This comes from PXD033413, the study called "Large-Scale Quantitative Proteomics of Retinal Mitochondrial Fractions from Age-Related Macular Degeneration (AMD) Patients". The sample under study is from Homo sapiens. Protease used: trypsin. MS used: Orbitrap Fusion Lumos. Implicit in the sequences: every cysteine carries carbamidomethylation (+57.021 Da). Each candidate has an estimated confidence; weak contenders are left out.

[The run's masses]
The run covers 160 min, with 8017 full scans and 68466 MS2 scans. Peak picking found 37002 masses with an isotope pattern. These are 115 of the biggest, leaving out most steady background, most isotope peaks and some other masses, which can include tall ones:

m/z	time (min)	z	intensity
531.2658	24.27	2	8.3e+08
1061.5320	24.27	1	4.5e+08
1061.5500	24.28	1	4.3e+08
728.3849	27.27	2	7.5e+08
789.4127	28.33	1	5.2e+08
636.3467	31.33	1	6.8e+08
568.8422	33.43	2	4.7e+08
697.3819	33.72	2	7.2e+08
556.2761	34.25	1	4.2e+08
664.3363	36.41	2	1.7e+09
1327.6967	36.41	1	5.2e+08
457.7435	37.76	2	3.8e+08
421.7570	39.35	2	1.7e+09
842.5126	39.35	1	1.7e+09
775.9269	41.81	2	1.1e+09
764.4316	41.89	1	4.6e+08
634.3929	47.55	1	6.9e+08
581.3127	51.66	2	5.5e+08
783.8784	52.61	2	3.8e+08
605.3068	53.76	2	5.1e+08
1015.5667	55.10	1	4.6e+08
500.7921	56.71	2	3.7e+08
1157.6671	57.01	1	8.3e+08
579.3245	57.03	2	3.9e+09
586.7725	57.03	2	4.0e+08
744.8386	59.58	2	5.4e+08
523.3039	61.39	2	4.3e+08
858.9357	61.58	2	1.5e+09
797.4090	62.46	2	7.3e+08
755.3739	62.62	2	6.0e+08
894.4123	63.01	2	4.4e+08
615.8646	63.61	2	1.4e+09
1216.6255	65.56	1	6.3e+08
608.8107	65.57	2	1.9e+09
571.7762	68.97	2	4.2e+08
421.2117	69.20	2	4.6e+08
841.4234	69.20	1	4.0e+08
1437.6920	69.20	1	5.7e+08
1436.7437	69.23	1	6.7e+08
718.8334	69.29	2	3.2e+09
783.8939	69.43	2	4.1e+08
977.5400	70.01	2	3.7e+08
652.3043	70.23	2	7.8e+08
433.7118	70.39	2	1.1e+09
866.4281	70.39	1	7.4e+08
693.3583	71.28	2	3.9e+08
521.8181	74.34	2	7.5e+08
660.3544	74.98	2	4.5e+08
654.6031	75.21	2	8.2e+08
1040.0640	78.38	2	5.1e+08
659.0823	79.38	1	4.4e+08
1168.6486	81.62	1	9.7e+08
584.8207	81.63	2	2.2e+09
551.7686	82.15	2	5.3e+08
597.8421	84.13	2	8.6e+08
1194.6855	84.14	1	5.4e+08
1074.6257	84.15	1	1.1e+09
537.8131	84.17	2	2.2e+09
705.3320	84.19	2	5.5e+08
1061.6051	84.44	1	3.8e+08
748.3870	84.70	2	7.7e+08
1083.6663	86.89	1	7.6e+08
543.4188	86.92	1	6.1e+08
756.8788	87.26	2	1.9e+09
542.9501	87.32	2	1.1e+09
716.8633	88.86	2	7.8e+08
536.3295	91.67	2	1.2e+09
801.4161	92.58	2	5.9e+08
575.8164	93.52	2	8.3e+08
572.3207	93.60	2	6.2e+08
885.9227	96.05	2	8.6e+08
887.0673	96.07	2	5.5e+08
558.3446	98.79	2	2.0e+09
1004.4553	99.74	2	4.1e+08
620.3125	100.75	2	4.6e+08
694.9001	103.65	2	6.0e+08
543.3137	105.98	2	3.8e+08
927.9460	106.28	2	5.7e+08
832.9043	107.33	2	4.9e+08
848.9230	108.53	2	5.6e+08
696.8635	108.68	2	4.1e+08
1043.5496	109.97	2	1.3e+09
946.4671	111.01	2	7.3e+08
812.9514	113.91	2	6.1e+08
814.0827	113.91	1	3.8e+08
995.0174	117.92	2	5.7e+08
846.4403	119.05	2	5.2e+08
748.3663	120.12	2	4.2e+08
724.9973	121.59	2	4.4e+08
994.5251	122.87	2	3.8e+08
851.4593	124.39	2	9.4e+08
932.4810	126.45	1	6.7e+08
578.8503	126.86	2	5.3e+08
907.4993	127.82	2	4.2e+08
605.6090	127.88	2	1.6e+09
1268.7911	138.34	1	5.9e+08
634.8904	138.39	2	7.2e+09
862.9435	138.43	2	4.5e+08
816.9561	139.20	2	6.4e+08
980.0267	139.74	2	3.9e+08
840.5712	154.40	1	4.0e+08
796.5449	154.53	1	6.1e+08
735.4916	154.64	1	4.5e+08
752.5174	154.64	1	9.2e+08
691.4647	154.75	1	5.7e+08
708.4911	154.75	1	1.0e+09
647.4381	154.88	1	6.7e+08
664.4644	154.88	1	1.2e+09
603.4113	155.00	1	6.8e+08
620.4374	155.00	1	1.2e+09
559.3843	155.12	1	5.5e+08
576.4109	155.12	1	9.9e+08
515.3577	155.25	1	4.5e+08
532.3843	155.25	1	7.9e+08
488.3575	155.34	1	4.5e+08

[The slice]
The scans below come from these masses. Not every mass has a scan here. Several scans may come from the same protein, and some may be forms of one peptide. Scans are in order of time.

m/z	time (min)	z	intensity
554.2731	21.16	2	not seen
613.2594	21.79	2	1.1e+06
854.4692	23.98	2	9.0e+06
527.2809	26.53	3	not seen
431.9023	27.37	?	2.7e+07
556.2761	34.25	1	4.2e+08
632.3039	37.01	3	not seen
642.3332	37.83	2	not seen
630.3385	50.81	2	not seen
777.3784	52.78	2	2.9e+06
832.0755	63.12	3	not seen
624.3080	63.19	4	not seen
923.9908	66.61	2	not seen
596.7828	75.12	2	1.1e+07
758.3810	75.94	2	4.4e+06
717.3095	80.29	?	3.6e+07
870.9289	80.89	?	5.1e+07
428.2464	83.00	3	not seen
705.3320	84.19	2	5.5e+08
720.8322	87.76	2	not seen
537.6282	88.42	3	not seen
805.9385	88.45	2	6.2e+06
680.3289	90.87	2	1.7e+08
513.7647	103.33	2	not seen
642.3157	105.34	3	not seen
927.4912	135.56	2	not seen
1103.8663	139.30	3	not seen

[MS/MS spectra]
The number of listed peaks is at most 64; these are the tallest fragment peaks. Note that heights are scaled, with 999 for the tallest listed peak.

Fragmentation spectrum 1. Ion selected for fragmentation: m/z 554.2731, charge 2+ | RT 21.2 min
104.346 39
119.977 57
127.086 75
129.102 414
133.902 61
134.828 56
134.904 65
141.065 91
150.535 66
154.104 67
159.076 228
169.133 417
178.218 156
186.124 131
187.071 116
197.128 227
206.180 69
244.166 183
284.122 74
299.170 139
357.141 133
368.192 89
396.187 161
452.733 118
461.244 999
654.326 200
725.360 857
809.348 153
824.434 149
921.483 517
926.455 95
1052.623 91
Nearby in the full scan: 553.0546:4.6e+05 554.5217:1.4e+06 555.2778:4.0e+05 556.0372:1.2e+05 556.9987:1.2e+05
Suggested sequence: GEPVAGHESPK 99%
Peak annotations: 244.17 -> y2; 654.33 -> y6; 725.36 -> y7; 824.43 -> y8; 921.48 -> y9; 461.24 -> y9 2+; 187.07 -> b2; 284.12 -> b3; 129.10 -> y1-H2O; 452.73 -> y9-NH3 2+; 159.08 -> a2; 169.13 -> internal-PV-CO; 197.13 -> internal-PV

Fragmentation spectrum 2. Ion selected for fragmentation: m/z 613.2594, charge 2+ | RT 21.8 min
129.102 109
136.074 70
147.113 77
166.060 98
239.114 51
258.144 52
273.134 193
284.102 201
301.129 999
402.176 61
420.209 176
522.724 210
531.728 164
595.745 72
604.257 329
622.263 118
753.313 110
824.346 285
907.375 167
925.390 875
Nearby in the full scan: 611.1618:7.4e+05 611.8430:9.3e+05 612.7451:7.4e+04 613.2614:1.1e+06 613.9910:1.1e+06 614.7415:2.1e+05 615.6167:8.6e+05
Suggested sequence: YHTAMSDGSEK 99%
Peak annotations: 147.11 -> y1; 420.21 -> y4; 622.26 -> y6; 753.31 -> y7; 824.35 -> y8; 925.39 -> y9; 531.73 -> y10 2+; 301.13 -> b2; 402.18 -> b3; 604.26 -> b5; 129.10 -> y1-H2O; 258.14 -> y2-H2O; 907.38 -> y9-H2O; 522.72 -> y10-H2O 2+; 273.13 -> a2; 239.11 -> internal-HT; 136.07 -> Imm-Y

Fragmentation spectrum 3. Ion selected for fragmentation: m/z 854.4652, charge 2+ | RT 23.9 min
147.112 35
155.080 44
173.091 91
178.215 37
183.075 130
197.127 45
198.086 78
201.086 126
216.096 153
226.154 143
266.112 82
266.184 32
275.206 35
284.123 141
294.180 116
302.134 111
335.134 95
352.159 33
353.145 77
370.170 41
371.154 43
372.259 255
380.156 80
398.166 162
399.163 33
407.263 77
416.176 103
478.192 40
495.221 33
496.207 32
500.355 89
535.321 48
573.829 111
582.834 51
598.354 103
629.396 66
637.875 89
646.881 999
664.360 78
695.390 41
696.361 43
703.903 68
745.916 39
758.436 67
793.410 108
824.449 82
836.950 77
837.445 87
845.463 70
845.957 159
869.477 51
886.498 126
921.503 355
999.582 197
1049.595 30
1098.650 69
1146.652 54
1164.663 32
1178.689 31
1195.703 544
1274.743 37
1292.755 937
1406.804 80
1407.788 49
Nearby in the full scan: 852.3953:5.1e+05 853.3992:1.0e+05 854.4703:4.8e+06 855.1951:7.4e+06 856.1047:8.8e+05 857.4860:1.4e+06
Suggested sequence: EATNPPVIQEEKPKK 99%
Peak annotations: 147.11 -> y1; 275.21 -> y2; 372.26 -> y3; 500.36 -> y4; 629.40 -> y5; 758.44 -> y6; 886.50 -> y7; 999.58 -> y8; 1098.65 -> y9; 1195.70 -> y10; 598.35 -> y10 2+; 1292.76 -> y11; 646.88 -> y11 2+; 1406.80 -> y12; 703.90 -> y12 2+; 201.09 -> b2; 302.13 -> b3; 416.18 -> b4; 869.48 -> y7-NH3; 1274.74 -> y11-H2O; 637.88 -> y11-H2O 2+; 695.39 -> y12-NH3 2+; 745.92 -> y13-NH3 2+; 183.08 -> b2-H2O; 284.12 -> b3-H2O; 398.17 -> b4-H2O; 495.22 -> b5-H2O; 496.21 -> b5-NH3; 173.09 -> a2; 845.46 -> prec-H2O 2+; 845.96 -> prec-NH3 2+; 197.13 -> internal-PV; 198.09 -> internal-TN-H2O; 216.10 -> internal-TN; 226.15 -> internal-KP; 294.18 -> internal-PPV; 407.26 -> internal-PPVI; 535.32 -> internal-PPVIQ

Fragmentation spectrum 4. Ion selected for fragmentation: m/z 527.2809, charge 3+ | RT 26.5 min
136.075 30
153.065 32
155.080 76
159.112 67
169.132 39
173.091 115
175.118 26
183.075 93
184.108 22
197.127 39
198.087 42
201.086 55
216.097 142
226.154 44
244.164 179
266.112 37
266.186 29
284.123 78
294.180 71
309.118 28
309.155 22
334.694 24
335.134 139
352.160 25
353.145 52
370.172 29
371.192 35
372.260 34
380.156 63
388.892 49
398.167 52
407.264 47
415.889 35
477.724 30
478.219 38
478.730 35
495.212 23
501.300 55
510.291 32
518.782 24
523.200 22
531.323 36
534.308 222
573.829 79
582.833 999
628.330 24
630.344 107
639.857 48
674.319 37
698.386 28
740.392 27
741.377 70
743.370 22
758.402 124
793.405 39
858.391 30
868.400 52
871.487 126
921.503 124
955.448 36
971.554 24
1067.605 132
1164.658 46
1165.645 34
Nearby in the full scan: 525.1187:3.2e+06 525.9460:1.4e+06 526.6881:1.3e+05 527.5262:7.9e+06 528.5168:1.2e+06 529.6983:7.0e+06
Compared with scan 3, the neutral mass is about 128.09 Da lighter. The peaks in common include that scan's b2. Moved by the same mass: that scan's y3 to 244.16 (y2 here), y4 to 372.26 (y3 here), y5 to 501.30 (y4 here), y6 to 630.34 (y5 here), y7 to 758.40 (y6 here).
Suggested sequence: EATNPPVIQEEKPK 99%
Peak annotations: 244.16 -> y2; 372.26 -> y3; 501.30 -> y4; 630.34 -> y5; 758.40 -> y6; 871.49 -> y7; 1067.61 -> y9; 534.31 -> y9 2+; 1164.66 -> y10; 582.83 -> y10 2+; 639.86 -> y11 2+; 201.09 -> b2; 226.15 -> y2-H2O; 740.39 -> y6-H2O; 741.38 -> y6-NH3; 371.19 -> y6-NH3 2+; 573.83 -> y10-H2O 2+; 183.08 -> b2-H2O; 284.12 -> b3-H2O; 398.17 -> b4-H2O; 173.09 -> a2; 169.13 -> internal-PV-CO; 197.13 -> internal-PV; 198.09 -> internal-TN-H2O; 216.10 -> internal-TN; 294.18 -> internal-PPV; 309.16 -> internal-NPP; 407.26 -> internal-PPVI

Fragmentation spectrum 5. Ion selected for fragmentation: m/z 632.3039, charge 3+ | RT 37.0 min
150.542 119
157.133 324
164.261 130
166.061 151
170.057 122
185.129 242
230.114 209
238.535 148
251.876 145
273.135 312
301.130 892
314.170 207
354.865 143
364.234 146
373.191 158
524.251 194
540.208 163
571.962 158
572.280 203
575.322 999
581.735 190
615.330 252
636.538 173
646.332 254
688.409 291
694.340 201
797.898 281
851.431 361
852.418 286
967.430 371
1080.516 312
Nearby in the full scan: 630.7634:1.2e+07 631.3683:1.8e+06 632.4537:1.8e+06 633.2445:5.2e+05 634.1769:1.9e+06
Suggested sequence: YHTAMSDGSEKIPVMTK 90%
Peak annotations: 575.32 -> y5; 688.41 -> y6; 646.33 -> y12 2+; 797.90 -> y15 2+; 301.13 -> b2; 540.21 -> b10 2+; 273.14 -> a2

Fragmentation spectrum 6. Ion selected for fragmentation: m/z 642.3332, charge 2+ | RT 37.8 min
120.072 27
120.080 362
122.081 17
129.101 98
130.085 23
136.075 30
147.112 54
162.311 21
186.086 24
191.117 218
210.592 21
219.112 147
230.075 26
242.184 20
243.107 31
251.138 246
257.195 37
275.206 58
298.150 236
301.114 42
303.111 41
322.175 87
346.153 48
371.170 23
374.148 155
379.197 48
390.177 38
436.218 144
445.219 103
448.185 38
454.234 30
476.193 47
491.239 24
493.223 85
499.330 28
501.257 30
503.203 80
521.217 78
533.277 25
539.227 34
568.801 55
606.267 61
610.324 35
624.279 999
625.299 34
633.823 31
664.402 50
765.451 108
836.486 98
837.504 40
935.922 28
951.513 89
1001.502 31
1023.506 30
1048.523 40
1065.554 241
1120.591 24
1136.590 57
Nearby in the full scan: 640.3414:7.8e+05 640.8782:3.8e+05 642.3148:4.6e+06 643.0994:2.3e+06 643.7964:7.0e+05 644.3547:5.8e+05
Suggested sequence: FANDATFEIKK 99%
Peak annotations: 147.11 -> y1; 275.21 -> y2; 664.40 -> y5; 765.45 -> y6; 836.49 -> y7; 951.51 -> y8; 1065.55 -> y9; 533.28 -> y9 2+; 1136.59 -> y10; 568.80 -> y10 2+; 219.11 -> b2; 448.19 -> b4; 129.10 -> y1-H2O; 130.09 -> y1-NH3; 257.20 -> y2-H2O; 1048.52 -> y9-NH3; 191.12 -> a2; 633.82 -> prec-NH3 2+; 301.11 -> internal-AND; 120.08 -> Imm-F

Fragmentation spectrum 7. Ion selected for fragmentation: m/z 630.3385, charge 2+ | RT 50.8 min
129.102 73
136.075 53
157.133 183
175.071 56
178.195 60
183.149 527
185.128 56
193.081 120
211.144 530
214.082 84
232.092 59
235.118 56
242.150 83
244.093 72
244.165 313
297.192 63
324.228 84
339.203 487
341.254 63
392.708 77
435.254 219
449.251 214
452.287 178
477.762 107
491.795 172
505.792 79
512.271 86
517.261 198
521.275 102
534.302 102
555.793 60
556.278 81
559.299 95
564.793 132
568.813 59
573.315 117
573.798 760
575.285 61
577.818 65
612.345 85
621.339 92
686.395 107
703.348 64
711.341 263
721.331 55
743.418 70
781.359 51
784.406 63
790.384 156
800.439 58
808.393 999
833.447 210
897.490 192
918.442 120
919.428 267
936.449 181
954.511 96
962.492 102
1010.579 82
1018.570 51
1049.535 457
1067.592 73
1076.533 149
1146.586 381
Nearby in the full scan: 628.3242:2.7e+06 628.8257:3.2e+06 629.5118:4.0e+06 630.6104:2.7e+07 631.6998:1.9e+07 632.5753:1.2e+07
Suggested sequence: IPLQPHGPGLGSS 99%
Peak annotations: 193.08 -> y2; 517.26 -> y6; 711.34 -> y8; 808.39 -> y9; 936.45 -> y10; 1049.54 -> y11; 1146.59 -> y12; 573.80 -> y12 2+; 211.14 -> b2; 324.23 -> b3; 452.29 -> b4; 686.40 -> b6; 743.42 -> b7; 897.49 -> b9; 449.25 -> b9 2+; 1010.58 -> b10; 505.79 -> b10 2+; 1067.59 -> b11; 534.30 -> b11 2+; 577.82 -> b12 2+; 175.07 -> y2-H2O; 232.09 -> y3-H2O; 790.38 -> y9-H2O; 918.44 -> y10-H2O; 919.43 -> y10-NH3; 564.79 -> y12-H2O 2+; 568.81 -> b12-H2O 2+; 183.15 -> a2; 621.34 -> prec-H2O 2+; 235.12 -> internal-PH; 242.15 -> internal-LQ; 339.20 -> internal-PLQ; 559.30 -> internal-PHGPGL; 573.32 -> internal-PLQPH

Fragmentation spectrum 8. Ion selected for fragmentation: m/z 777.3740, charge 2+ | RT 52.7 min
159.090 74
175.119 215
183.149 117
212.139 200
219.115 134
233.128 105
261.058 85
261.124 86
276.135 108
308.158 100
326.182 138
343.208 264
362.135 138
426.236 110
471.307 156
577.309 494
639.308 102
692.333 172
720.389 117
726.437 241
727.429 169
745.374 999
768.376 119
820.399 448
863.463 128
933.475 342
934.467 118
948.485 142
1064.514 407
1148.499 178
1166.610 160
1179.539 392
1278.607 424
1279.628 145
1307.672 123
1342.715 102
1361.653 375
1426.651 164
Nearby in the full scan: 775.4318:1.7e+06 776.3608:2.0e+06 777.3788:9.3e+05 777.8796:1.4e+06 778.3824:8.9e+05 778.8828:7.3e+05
Suggested sequence: KM(ox)VDMLQDSFPAR 99%
Peak annotations: 175.12 -> y1; 343.21 -> y3; 577.31 -> y5; 692.33 -> y6; 820.40 -> y7; 933.48 -> y8; 1064.51 -> y9; 1179.54 -> y10; 1278.61 -> y11; 276.14 -> b2; 326.18 -> y3-NH3; 1361.65 -> y12-CH4SO; 212.14 -> b2-CH4SO; 426.24 -> b4-CH4SO; 745.37 -> prec-CH4SO 2+; 768.38 -> prec-H2O 2+; 362.14 -> internal-M(ox)VD

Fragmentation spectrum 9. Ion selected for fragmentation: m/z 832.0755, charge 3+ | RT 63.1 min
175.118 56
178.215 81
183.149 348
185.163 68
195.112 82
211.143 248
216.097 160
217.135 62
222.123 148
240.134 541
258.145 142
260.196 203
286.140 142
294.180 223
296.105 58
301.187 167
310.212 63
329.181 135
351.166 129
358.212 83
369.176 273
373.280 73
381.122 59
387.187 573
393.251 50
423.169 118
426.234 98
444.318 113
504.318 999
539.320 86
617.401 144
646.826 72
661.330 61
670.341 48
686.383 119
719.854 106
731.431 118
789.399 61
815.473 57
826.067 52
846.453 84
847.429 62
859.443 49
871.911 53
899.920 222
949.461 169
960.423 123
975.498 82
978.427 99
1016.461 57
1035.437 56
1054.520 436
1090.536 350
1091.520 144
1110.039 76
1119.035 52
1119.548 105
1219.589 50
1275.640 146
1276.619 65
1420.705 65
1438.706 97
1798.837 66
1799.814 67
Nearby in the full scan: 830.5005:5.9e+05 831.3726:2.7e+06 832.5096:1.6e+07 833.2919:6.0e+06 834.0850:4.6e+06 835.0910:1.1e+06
Suggested sequence: EKEPIVGSTDYGKDEDSAEALLK 99%
Peak annotations: 260.20 -> y2; 373.28 -> y3; 444.32 -> y4; 731.43 -> y7; 846.45 -> y8; 975.50 -> y9; 1090.54 -> y10; 1275.64 -> y12; 1438.71 -> y13; 719.85 -> y13 2+; 1798.84 -> y17; 899.92 -> y17 2+; 949.46 -> y18 2+; 1054.52 -> y20 2+; 1119.04 -> y21 2+; 258.15 -> b2; 387.19 -> b3; 1219.59 -> b11; 1276.62 -> b12; 1420.71 -> y13-H2O; 1110.04 -> y21-H2O 2+; 240.13 -> b2-H2O; 369.18 -> b3-H2O; 826.07 -> prec-H2O 3+; 183.15 -> internal-PI-CO; 211.14 -> internal-PI; 310.21 -> internal-PIV

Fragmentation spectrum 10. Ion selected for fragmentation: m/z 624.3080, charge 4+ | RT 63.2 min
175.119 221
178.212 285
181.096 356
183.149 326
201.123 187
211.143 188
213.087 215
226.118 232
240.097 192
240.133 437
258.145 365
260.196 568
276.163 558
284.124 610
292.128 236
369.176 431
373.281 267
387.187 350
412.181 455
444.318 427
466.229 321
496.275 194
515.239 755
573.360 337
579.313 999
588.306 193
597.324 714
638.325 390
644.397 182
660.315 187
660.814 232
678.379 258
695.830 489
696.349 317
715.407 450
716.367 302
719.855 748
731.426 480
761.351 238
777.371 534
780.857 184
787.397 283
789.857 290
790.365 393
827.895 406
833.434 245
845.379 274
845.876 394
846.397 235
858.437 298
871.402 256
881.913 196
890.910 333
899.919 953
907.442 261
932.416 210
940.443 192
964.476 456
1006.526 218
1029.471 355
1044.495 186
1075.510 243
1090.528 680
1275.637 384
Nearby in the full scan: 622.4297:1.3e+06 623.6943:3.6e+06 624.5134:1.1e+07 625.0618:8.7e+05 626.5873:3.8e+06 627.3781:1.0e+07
The same neutral mass as scan 9, in a different charge state and at about the same time. Recurring here: that scan's y2, y3, y4, y7, y10, y12, y13 2+ and y17 2+.
Suggested sequence: EKEPIVGSTDYGKDEDSAEALLK 99%
Peak annotations: 260.20 -> y2; 373.28 -> y3; 444.32 -> y4; 573.36 -> y5; 644.40 -> y6; 731.43 -> y7; 1090.53 -> y10; 1275.64 -> y12; 638.33 -> y12 2+; 719.86 -> y13 2+; 777.37 -> y14 2+; 827.90 -> y15 2+; 871.40 -> y16 2+; 899.92 -> y17 2+; 258.15 -> b2; 387.19 -> b3; 597.32 -> b5; 890.91 -> y17-H2O 2+; 940.44 -> y18-H2O 2+; 240.13 -> b2-H2O; 369.18 -> b3-H2O; 466.23 -> b4-H2O; 579.31 -> b5-H2O; 678.38 -> b6-H2O; 183.15 -> internal-PI-CO; 211.14 -> internal-PI

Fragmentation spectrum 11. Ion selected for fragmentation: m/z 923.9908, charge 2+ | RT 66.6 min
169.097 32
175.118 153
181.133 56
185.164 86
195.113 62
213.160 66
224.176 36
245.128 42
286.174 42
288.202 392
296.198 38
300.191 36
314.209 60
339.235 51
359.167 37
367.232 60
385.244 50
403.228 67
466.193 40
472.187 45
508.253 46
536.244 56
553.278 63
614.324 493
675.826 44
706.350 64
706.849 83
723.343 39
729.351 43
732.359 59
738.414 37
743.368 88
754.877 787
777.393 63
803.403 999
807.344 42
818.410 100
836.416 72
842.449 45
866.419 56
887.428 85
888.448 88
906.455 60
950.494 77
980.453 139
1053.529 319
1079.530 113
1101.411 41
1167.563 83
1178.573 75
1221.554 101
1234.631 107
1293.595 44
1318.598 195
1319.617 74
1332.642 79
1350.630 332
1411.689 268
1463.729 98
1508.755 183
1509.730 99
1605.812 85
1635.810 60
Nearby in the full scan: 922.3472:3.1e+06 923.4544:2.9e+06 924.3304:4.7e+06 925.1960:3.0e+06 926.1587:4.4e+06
Suggested sequence: KIPPPFNPNVAGPDDIR 99%
Peak annotations: 175.12 -> y1; 288.20 -> y2; 403.23 -> y3; 743.37 -> y7; 842.45 -> y8; 1053.53 -> y10; 1167.56 -> y11; 1411.69 -> y13; 706.35 -> y13 2+; 1508.76 -> y14; 754.88 -> y14 2+; 1605.81 -> y15; 803.40 -> y15 2+; 339.24 -> b3; 224.18 -> b2-H2O; 195.11 -> internal-PP; 245.13 -> internal-PF; 553.28 -> internal-PPPFN; 706.85 -> y13 2+ M+1
Probably mixed in: LVTAIGDVVNHDPAVGDR, charge 2, m/z 924.48; its peaks: 213.16 -> b2; 314.21 -> b3; 385.24 -> b4; 614.32 -> y6; 729.35 -> y7; 980.45 -> y9; 1234.63 -> b12; 1350.63 -> y13; 1463.73 -> y14; 1635.81 -> y16

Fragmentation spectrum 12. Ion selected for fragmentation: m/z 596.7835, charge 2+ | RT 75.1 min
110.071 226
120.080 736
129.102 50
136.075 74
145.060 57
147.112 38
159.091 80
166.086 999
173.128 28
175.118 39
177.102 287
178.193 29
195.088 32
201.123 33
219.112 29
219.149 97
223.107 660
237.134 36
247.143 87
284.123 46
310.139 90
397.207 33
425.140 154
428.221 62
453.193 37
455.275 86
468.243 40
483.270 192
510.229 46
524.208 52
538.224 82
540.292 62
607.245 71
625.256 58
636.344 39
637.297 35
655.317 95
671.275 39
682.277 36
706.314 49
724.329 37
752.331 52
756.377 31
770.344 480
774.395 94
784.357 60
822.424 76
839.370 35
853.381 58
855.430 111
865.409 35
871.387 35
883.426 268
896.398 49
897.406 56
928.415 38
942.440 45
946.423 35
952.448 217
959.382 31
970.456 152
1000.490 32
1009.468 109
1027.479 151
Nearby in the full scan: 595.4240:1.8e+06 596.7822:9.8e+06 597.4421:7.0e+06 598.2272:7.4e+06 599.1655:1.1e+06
Suggested sequence: VFVHGDDLSGF 99%
Peak annotations: 166.09 -> y1; 223.11 -> y2; 310.14 -> y3; 946.42 -> y9; 247.14 -> b2; 483.27 -> b4; 540.29 -> b5; 655.32 -> b6; 770.34 -> b7; 883.43 -> b8; 970.46 -> b9; 1027.48 -> b10; 928.42 -> y9-H2O; 752.33 -> b7-H2O; 952.45 -> b9-H2O; 1009.47 -> b10-H2O; 219.15 -> a2; 455.28 -> a4; 855.43 -> a8; 145.06 -> internal-SG; 173.13 -> internal-LS-CO; 195.09 -> internal-HG; 201.12 -> internal-LS; 237.13 -> internal-VH; 425.14 -> internal-HGDD; 110.07 -> Imm-H; 120.08 -> Imm-F

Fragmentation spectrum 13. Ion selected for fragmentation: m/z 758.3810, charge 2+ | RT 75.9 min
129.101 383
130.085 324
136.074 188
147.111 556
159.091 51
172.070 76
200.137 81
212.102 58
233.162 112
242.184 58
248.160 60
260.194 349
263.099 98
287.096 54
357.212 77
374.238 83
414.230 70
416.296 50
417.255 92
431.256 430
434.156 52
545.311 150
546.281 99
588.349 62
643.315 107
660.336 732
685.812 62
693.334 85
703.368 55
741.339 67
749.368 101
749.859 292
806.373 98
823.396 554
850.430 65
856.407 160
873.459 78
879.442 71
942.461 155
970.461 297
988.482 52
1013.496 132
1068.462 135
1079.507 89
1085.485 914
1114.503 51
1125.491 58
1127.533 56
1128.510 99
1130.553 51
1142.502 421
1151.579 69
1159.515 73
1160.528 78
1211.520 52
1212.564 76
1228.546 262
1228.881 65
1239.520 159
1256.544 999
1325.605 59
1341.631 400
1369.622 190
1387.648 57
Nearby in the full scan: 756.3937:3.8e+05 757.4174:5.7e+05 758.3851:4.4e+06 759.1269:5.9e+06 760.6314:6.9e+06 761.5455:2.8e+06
Suggested sequence: RFLQDYFDGNLK 99%
Peak annotations: 147.11 -> y1; 260.19 -> y2; 374.24 -> y3; 431.26 -> y4; 546.28 -> y5; 856.41 -> y7; 1212.56 -> y10; 417.26 -> b3; 545.31 -> b4; 660.34 -> b5; 823.40 -> b6; 970.46 -> b7; 1085.49 -> b8; 1142.50 -> b9; 1256.54 -> b10; 1369.62 -> b11; 129.10 -> y1-H2O; 130.09 -> y1-NH3; 242.18 -> y2-H2O; 357.21 -> y3-NH3; 414.23 -> y4-NH3; 1341.63 -> y11-H2O; 643.32 -> b5-NH3; 806.37 -> b6-NH3; 1068.46 -> b8-NH3; 1125.49 -> b9-NH3; 1239.52 -> b10-NH3; 749.37 -> prec-H2O 2+; 749.86 -> prec-NH3 2+; 172.07 -> internal-GN; 263.10 -> internal-FD; 287.10 -> internal-DGN; 136.07 -> Imm-Y

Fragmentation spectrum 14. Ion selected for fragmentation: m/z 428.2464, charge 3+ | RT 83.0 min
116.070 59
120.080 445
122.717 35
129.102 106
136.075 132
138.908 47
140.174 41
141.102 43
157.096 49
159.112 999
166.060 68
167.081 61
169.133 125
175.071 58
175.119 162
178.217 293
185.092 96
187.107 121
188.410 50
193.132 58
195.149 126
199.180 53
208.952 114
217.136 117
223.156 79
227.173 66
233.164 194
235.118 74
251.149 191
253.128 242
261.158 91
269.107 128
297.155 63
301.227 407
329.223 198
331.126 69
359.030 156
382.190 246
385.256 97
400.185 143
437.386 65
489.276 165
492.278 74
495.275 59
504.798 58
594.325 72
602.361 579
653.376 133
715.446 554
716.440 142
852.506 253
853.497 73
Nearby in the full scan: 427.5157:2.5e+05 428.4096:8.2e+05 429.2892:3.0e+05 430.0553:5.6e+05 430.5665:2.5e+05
Suggested sequence: SVIMHLLSQVR 99%
Peak annotations: 175.12 -> y1; 489.28 -> y4; 602.36 -> y5; 715.45 -> y6; 852.51 -> y7; 492.28 -> y8 2+; 187.11 -> b2; 159.11 -> a2; 382.19 -> internal-IMH; 495.28 -> internal-IMHL

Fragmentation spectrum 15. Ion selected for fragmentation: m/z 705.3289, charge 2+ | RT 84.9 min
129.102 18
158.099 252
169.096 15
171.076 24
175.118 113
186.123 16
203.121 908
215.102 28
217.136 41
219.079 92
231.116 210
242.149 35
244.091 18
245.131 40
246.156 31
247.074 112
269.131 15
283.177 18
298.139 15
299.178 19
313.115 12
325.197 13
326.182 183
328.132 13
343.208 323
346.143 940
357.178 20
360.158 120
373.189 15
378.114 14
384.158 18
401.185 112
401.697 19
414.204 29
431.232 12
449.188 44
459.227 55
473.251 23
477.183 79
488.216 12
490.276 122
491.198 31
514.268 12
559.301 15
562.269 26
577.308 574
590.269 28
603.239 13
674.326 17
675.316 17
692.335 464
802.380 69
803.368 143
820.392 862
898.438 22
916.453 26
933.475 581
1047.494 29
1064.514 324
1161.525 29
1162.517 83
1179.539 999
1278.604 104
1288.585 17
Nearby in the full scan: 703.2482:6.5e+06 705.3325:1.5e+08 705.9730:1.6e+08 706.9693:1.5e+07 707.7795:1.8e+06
Against scan 8, the neutral mass is about 144.09 Da lighter. Shared peaks include scan 8's y3, y5, y6, y7, y8, y9, y10 and y11.
Suggested sequence: MVDMLQDSFPAR 99%
Peak annotations: 175.12 -> y1; 246.16 -> y2; 343.21 -> y3; 490.28 -> y4; 577.31 -> y5; 692.34 -> y6; 820.39 -> y7; 933.48 -> y8; 1064.51 -> y9; 1179.54 -> y10; 1278.60 -> y11; 231.12 -> b2; 346.14 -> b3; 477.18 -> b4; 590.27 -> b5; 325.20 -> y3-H2O; 326.18 -> y3-NH3; 473.25 -> y4-NH3; 559.30 -> y5-H2O; 674.33 -> y6-H2O; 802.38 -> y7-H2O; 803.37 -> y7-NH3; 401.70 -> y7-H2O 2+; 916.45 -> y8-NH3; 1047.49 -> y9-NH3; 1161.53 -> y10-H2O; 1162.52 -> y10-NH3; 328.13 -> b3-H2O; 203.12 -> a2; 449.19 -> a4; 562.27 -> a5; 169.10 -> internal-PA; 215.10 -> internal-VD; 217.14 -> internal-ML-CO; 219.08 -> internal-DM-CO; 242.15 -> internal-LQ; 244.09 -> internal-QD; 245.13 -> internal-ML; 247.07 -> internal-DM; 357.18 -> internal-LQD; 360.16 -> internal-DML; 373.19 -> internal-MLQ; 459.23 -> internal-VDML; 488.22 -> internal-DMLQ

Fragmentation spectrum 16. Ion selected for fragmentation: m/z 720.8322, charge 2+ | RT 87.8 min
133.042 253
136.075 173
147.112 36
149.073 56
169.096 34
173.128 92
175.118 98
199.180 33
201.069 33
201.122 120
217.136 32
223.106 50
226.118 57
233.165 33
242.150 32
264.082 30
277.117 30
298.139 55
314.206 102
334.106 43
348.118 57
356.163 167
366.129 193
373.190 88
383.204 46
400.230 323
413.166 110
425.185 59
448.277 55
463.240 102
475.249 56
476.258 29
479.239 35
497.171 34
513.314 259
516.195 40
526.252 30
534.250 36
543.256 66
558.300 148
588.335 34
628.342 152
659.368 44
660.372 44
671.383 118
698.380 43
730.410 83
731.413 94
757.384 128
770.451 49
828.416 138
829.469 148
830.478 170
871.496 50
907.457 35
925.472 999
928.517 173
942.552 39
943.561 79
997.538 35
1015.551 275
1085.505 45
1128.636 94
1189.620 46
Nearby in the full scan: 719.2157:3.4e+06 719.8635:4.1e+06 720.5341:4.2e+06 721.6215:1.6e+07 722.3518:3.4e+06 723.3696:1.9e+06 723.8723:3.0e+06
Suggested sequence: (pyro)-QLMCPAEDLPQR 99%
Peak annotations: 175.12 -> y1; 400.23 -> y3; 513.31 -> y4; 628.34 -> y5; 757.38 -> y6; 828.42 -> y7; 925.47 -> y8; 463.24 -> y8 2+; 1085.51 -> y9; 543.26 -> y9 2+; 356.16 -> b3; 516.20 -> b4; 383.20 -> y3-NH3; 907.46 -> y8-H2O; 534.25 -> y9-H2O 2+; 169.10 -> internal-PA; 226.12 -> internal-PQ; 298.14 -> internal-PAE; 413.17 -> internal-PAED; 526.25 -> internal-PAEDL; 133.04 -> Imm-C(cam)
Probably mixed in: SIILSGTVLPSAQR, charge 2, m/z 721.42; its peaks: 201.12 -> b2; 314.21 -> b3; 558.30 -> y5; 671.38 -> y6; 770.45 -> y7; 871.50 -> y8; 928.52 -> y9; 1015.55 -> y10; 1128.64 -> y11

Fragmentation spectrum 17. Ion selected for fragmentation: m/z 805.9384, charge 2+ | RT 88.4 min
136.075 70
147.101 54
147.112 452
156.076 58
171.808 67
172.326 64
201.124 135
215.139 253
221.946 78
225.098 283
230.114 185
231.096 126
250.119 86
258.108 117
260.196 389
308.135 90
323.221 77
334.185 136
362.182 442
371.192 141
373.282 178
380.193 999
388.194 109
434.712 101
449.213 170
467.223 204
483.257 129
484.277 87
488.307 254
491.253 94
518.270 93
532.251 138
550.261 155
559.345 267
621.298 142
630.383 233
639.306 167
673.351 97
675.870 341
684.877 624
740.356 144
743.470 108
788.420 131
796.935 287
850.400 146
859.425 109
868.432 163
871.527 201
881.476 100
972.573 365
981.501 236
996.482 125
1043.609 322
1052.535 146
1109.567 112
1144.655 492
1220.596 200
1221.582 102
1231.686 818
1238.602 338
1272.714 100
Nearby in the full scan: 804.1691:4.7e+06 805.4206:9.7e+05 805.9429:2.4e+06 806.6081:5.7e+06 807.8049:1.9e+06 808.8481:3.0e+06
Suggested sequence: ELHSTATQLAADLLK 99%
Peak annotations: 147.11 -> y1; 260.20 -> y2; 373.28 -> y3; 488.31 -> y4; 559.35 -> y5; 630.38 -> y6; 743.47 -> y7; 871.53 -> y8; 972.57 -> y9; 1043.61 -> y10; 1144.66 -> y11; 1231.69 -> y12; 684.88 -> y13 2+; 380.19 -> b3; 467.22 -> b4; 639.31 -> b6; 740.36 -> b7; 434.71 -> b8 2+; 981.50 -> b9; 491.25 -> b9 2+; 1052.54 -> b10; 1238.60 -> b12; 675.87 -> y13-H2O 2+; 362.18 -> b3-H2O; 449.21 -> b4-H2O; 550.26 -> b5-H2O; 621.30 -> b6-H2O; 850.40 -> b8-H2O; 1220.60 -> b12-H2O; 1221.58 -> b12-NH3; 215.14 -> a2; 796.94 -> prec-H2O 2+; 225.10 -> internal-HS; 230.11 -> internal-TQ; 258.11 -> internal-AAD; 371.19 -> internal-LAAD

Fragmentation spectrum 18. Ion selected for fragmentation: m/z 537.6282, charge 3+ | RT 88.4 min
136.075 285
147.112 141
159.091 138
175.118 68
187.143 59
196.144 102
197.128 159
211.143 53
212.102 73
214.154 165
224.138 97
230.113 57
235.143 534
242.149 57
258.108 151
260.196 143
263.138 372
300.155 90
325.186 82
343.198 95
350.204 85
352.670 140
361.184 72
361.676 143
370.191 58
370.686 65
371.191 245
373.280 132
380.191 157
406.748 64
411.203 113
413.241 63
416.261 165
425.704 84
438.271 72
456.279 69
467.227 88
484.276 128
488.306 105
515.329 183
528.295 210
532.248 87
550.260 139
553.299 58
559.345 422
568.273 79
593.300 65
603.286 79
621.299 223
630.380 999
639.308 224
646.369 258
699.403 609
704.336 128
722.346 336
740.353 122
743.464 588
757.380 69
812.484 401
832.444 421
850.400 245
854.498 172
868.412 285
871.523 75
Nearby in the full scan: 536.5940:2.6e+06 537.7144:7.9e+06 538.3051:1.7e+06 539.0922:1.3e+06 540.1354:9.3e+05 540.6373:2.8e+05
Same neutral mass as scan 17, in a different charge state and at about the same time. Recurring here: that scan's y1, y2, y3, y4, y5, y6, y7 and y8.
Suggested sequence: ELHSTATQLAADLLK 99%
Peak annotations: 147.11 -> y1; 260.20 -> y2; 373.28 -> y3; 187.14 -> y3 2+; 488.31 -> y4; 559.35 -> y5; 630.38 -> y6; 743.46 -> y7; 871.52 -> y8; 380.19 -> b3; 467.23 -> b4; 568.27 -> b5; 639.31 -> b6; 740.35 -> b7; 868.41 -> b8; 854.50 -> y8-NH3; 550.26 -> b5-H2O; 621.30 -> b6-H2O; 722.35 -> b7-H2O; 361.68 -> b7-H2O 2+; 850.40 -> b8-H2O; 425.70 -> b8-H2O 2+; 212.10 -> internal-TQ-H2O; 214.15 -> internal-QL-CO; 230.11 -> internal-TQ; 242.15 -> internal-QL; 258.11 -> internal-AAD; 300.16 -> internal-ADL; 325.19 -> internal-TQL-H2O; 343.20 -> internal-TQL; 371.19 -> internal-LAAD; 413.24 -> internal-ADLL

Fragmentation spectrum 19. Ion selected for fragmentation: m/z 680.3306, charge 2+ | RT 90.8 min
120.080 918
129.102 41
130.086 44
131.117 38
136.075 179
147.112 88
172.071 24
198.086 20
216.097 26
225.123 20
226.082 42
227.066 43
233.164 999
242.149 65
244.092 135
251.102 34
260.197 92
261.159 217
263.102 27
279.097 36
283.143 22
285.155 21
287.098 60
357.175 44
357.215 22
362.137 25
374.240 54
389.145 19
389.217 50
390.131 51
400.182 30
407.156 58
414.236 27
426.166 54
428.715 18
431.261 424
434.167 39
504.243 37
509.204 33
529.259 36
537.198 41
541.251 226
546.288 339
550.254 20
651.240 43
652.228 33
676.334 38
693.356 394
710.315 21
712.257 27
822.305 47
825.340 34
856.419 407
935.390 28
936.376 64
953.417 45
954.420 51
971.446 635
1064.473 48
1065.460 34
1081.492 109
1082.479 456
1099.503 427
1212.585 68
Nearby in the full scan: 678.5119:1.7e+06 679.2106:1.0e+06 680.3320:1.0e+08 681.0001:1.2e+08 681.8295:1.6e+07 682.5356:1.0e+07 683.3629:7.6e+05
Against scan 13, this peptide measures about 156.10 Da lighter. Shared peaks include scan 13's y1, y2, y3, y4, y5, y7 and y10. Moved by the same mass: that scan's b3 to 261.16 (b2 here), b4 to 389.22 (b3 here), b5 to 504.24 (b4 here).
Suggested sequence: FLQDYFDGNLK 99%
Peak annotations: 147.11 -> y1; 260.20 -> y2; 374.24 -> y3; 431.26 -> y4; 546.29 -> y5; 693.36 -> y6; 856.42 -> y7; 428.72 -> y7 2+; 971.45 -> y8; 1099.50 -> y9; 550.25 -> y9 2+; 1212.59 -> y10; 261.16 -> b2; 389.22 -> b3; 504.24 -> b4; 129.10 -> y1-H2O; 130.09 -> y1-NH3; 357.22 -> y3-NH3; 414.24 -> y4-NH3; 529.26 -> y5-NH3; 676.33 -> y6-NH3; 954.42 -> y8-NH3; 1081.49 -> y9-H2O; 541.25 -> y9-H2O 2+; 233.16 -> a2; 172.07 -> internal-GN; 216.10 -> internal-QD-CO; 242.15 -> internal-LQ; 244.09 -> internal-QD; 251.10 -> internal-DY-CO; 263.10 -> internal-FD; 279.10 -> internal-DY; 285.16 -> internal-GNL; 287.10 -> internal-DGN; 357.18 -> internal-LQD; 400.18 -> internal-DGNL; 407.16 -> internal-QDY; 426.17 -> internal-DYF; 434.17 -> internal-FDGN; 120.08 -> Imm-F; 136.08 -> Imm-Y

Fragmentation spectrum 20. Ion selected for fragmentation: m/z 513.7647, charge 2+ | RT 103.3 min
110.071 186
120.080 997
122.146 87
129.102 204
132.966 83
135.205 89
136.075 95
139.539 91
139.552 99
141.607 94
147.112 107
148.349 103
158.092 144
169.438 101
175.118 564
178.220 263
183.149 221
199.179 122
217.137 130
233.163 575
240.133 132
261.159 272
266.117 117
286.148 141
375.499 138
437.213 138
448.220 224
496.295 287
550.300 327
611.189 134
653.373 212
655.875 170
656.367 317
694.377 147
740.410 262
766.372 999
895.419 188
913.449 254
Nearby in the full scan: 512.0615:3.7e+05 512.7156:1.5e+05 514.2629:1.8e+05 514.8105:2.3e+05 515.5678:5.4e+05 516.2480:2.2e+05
Suggested sequence: LFTDLFDR 99%
Peak annotations: 175.12 -> y1; 437.21 -> y3; 550.30 -> y4; 766.37 -> y6; 913.45 -> y7; 261.16 -> b2; 158.09 -> y1-NH3; 895.42 -> y7-H2O; 448.22 -> y7-H2O 2+; 233.16 -> a2; 120.08 -> Imm-F

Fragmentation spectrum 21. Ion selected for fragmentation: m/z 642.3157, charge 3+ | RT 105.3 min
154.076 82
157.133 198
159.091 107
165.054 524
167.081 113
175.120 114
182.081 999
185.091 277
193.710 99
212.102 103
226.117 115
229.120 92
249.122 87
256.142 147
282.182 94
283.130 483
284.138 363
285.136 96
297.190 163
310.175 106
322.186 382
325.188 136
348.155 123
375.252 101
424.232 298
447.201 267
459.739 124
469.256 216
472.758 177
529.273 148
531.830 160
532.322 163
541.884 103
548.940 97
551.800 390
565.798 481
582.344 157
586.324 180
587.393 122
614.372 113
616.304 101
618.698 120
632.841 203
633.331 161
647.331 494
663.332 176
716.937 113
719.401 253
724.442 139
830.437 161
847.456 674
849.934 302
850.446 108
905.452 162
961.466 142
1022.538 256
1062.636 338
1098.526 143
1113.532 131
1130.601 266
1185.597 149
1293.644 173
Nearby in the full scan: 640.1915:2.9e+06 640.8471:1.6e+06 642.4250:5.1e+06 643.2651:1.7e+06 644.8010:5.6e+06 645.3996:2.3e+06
Suggested sequence: AIHFIHQPWYFTTTY 99%
Peak annotations: 182.08 -> y1; 283.13 -> y2; 322.19 -> b3; 469.26 -> b4; 582.34 -> b5; 719.40 -> b6; 847.46 -> b7; 424.23 -> b7 2+; 472.76 -> b8 2+; 1130.60 -> b9; 565.80 -> b9 2+; 1293.64 -> b10; 647.33 -> b10 2+; 830.44 -> b7-NH3; 157.13 -> a2; 226.12 -> internal-QP; 249.12 -> internal-FT; 256.14 -> internal-PW-CO; 284.14 -> internal-PW; 285.14 -> internal-HF; 447.20 -> internal-PWY; 159.09 -> Imm-W

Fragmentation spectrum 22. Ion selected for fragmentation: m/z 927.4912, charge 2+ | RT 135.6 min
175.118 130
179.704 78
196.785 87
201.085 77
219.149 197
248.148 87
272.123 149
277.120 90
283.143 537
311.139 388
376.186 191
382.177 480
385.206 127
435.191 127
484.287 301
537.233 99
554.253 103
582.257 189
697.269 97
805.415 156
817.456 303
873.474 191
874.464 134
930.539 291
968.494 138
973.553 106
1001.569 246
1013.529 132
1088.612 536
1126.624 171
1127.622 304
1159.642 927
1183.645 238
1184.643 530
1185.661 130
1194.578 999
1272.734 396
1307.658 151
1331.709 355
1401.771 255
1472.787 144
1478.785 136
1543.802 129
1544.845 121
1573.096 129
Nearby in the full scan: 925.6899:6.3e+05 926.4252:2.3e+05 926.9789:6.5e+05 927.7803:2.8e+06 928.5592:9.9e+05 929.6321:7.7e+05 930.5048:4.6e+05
Suggested sequence: FYAAEIASALGYLHSIK 99%
Peak annotations: 484.29 -> y4; 817.46 -> y7; 930.54 -> y8; 1001.57 -> y9; 1088.61 -> y10; 1159.64 -> y11; 1272.73 -> y12; 1401.77 -> y13; 311.14 -> b2; 382.18 -> b3; 582.26 -> b5; 283.14 -> a2; 201.09 -> internal-AE; 272.12 -> internal-AAE; 385.21 -> internal-AAEI
Probably mixed in: FVEFFGPGVAQLSIADR, charge 2, m/z 926.98; its peaks: 175.12 -> y1; 376.19 -> b3; 873.47 -> y8; 1126.62 -> y11; 1183.65 -> y12

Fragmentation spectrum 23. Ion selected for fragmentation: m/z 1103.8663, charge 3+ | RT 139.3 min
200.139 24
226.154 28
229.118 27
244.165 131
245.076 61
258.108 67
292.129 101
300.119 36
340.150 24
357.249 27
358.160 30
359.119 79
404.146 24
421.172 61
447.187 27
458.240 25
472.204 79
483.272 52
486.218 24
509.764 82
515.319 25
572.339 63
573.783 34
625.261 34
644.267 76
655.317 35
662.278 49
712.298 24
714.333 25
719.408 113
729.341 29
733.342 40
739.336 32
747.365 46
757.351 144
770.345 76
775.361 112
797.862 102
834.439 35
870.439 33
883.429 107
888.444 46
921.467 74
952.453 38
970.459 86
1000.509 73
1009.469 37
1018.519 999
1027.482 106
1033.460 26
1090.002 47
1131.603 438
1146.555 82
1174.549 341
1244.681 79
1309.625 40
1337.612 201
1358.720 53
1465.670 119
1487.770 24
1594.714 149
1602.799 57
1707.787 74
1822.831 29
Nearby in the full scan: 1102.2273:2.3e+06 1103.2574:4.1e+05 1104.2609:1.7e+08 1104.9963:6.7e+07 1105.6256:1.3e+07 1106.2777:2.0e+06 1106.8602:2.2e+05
Relative to scan 12, the neutral mass is about 2117.02 Da heavier. Shared peaks include scan 12's b4, b6, b7, b8, b9 and b10.
Suggested sequence: VFVHGDDLSGFYQEIDENILPSDFGGTLPK 99%
Peak annotations: 244.17 -> y2; 357.25 -> y3; 515.32 -> y5; 572.34 -> y6; 719.41 -> y7; 834.44 -> y8; 921.47 -> y9; 1018.52 -> y10; 509.76 -> y10 2+; 1131.60 -> y11; 1244.68 -> y12; 1358.72 -> y13; 1487.77 -> y14; 1602.80 -> y15; 483.27 -> b4; 655.32 -> b6; 770.35 -> b7; 883.43 -> b8; 970.46 -> b9; 1027.48 -> b10; 1174.55 -> b11; 1337.61 -> b12; 1465.67 -> b13; 733.34 -> b13 2+; 1594.71 -> b14; 797.86 -> b14 2+; 1707.79 -> b15; 1822.83 -> b16; 1033.46 -> b18 2+; 1090.00 -> b19 2+; 226.15 -> y2-H2O; 1000.51 -> y10-H2O; 952.45 -> b9-H2O; 1009.47 -> b10-H2O; 1146.56 -> a11; 1309.63 -> a12; 229.12 -> internal-DL; 245.08 -> internal-DE; 258.11 -> internal-QE; 292.13 -> internal-YQ; 300.12 -> internal-PSD; 340.15 -> internal-EID-H2O; 358.16 -> internal-EID; 359.12 -> internal-DEN; 421.17 -> internal-YQE; 447.19 -> internal-PSDF; 472.20 -> internal-IDEN; 486.22 -> internal-QEID

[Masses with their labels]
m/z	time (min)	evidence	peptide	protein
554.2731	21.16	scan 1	GEPVAGHESPK	SEC31A
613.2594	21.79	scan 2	YHTAMSDGSEK	MYO7A
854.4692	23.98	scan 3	EATNPPVIQEEKPKK	PDIA3
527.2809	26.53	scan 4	EATNPPVIQEEKPK	PDIA3
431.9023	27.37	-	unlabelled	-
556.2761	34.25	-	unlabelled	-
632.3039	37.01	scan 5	YHTAMSDGSEKIPVMTK	MYO7A
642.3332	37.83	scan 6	FANDATFEIKK	PDHA1
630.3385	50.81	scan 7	IPLQPHGPGLGSS	SLC22A8
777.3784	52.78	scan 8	KM(ox)VDMLQDSFPAR	RLBP1
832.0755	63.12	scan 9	EKEPIVGSTDYGKDEDSAEALLK	SPTAN1
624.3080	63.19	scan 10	EKEPIVGSTDYGKDEDSAEALLK	SPTAN1
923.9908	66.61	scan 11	KIPPPFNPNVAGPDDIR	SGK3
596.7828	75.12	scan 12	VFVHGDDLSGF	RLBP1
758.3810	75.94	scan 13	RFLQDYFDGNLK	PDIA3
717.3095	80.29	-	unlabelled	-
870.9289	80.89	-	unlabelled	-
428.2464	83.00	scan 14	SVIMHLLSQVR	OSBPL9
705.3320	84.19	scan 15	MVDMLQDSFPAR	RLBP1
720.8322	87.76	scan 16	(pyro)-QLMCPAEDLPQR	SLC6A13
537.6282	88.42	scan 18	ELHSTATQLAADLLK	CTNNAL1
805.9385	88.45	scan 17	ELHSTATQLAADLLK	CTNNAL1
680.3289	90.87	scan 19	FLQDYFDGNLK	PDIA3
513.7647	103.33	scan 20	LFTDLFDR	CSNK1G3 (or a close relative)
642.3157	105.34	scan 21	AIHFIHQPWYFTTTY	RLBP1
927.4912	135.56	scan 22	FYAAEIASALGYLHSIK	SGK3
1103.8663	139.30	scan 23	VFVHGDDLSGFYQEIDENILPSDFGGTLPK	RLBP1

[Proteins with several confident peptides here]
- Scans 2 and 5: 2 peptides of Unconventional myosin-VIIa (MYO7A, Q13402). These scans cover residues 1057-1073 of its 2215 residues.
- Scans 3, 4, 13 and 19: 4 peptides of Protein disulfide-isomerase A3 (PDIA3, P30101). These scans cover residues 351-362 and 483-497 of its 505 residues.
- Scans 8, 12, 15, 21 and 23: 5 peptides of Retinaldehyde-binding protein 1 (RLBP1, P12271). These scans cover residues 222-234, 237-251 and 266-295 of its 317 residues.
- Scans 11 and 22: 2 peptides of Serine/threonine-protein kinase Sgk3 (SGK3, Q96BR1). These scans cover residues 265-281 and 431-447 of its 496 residues.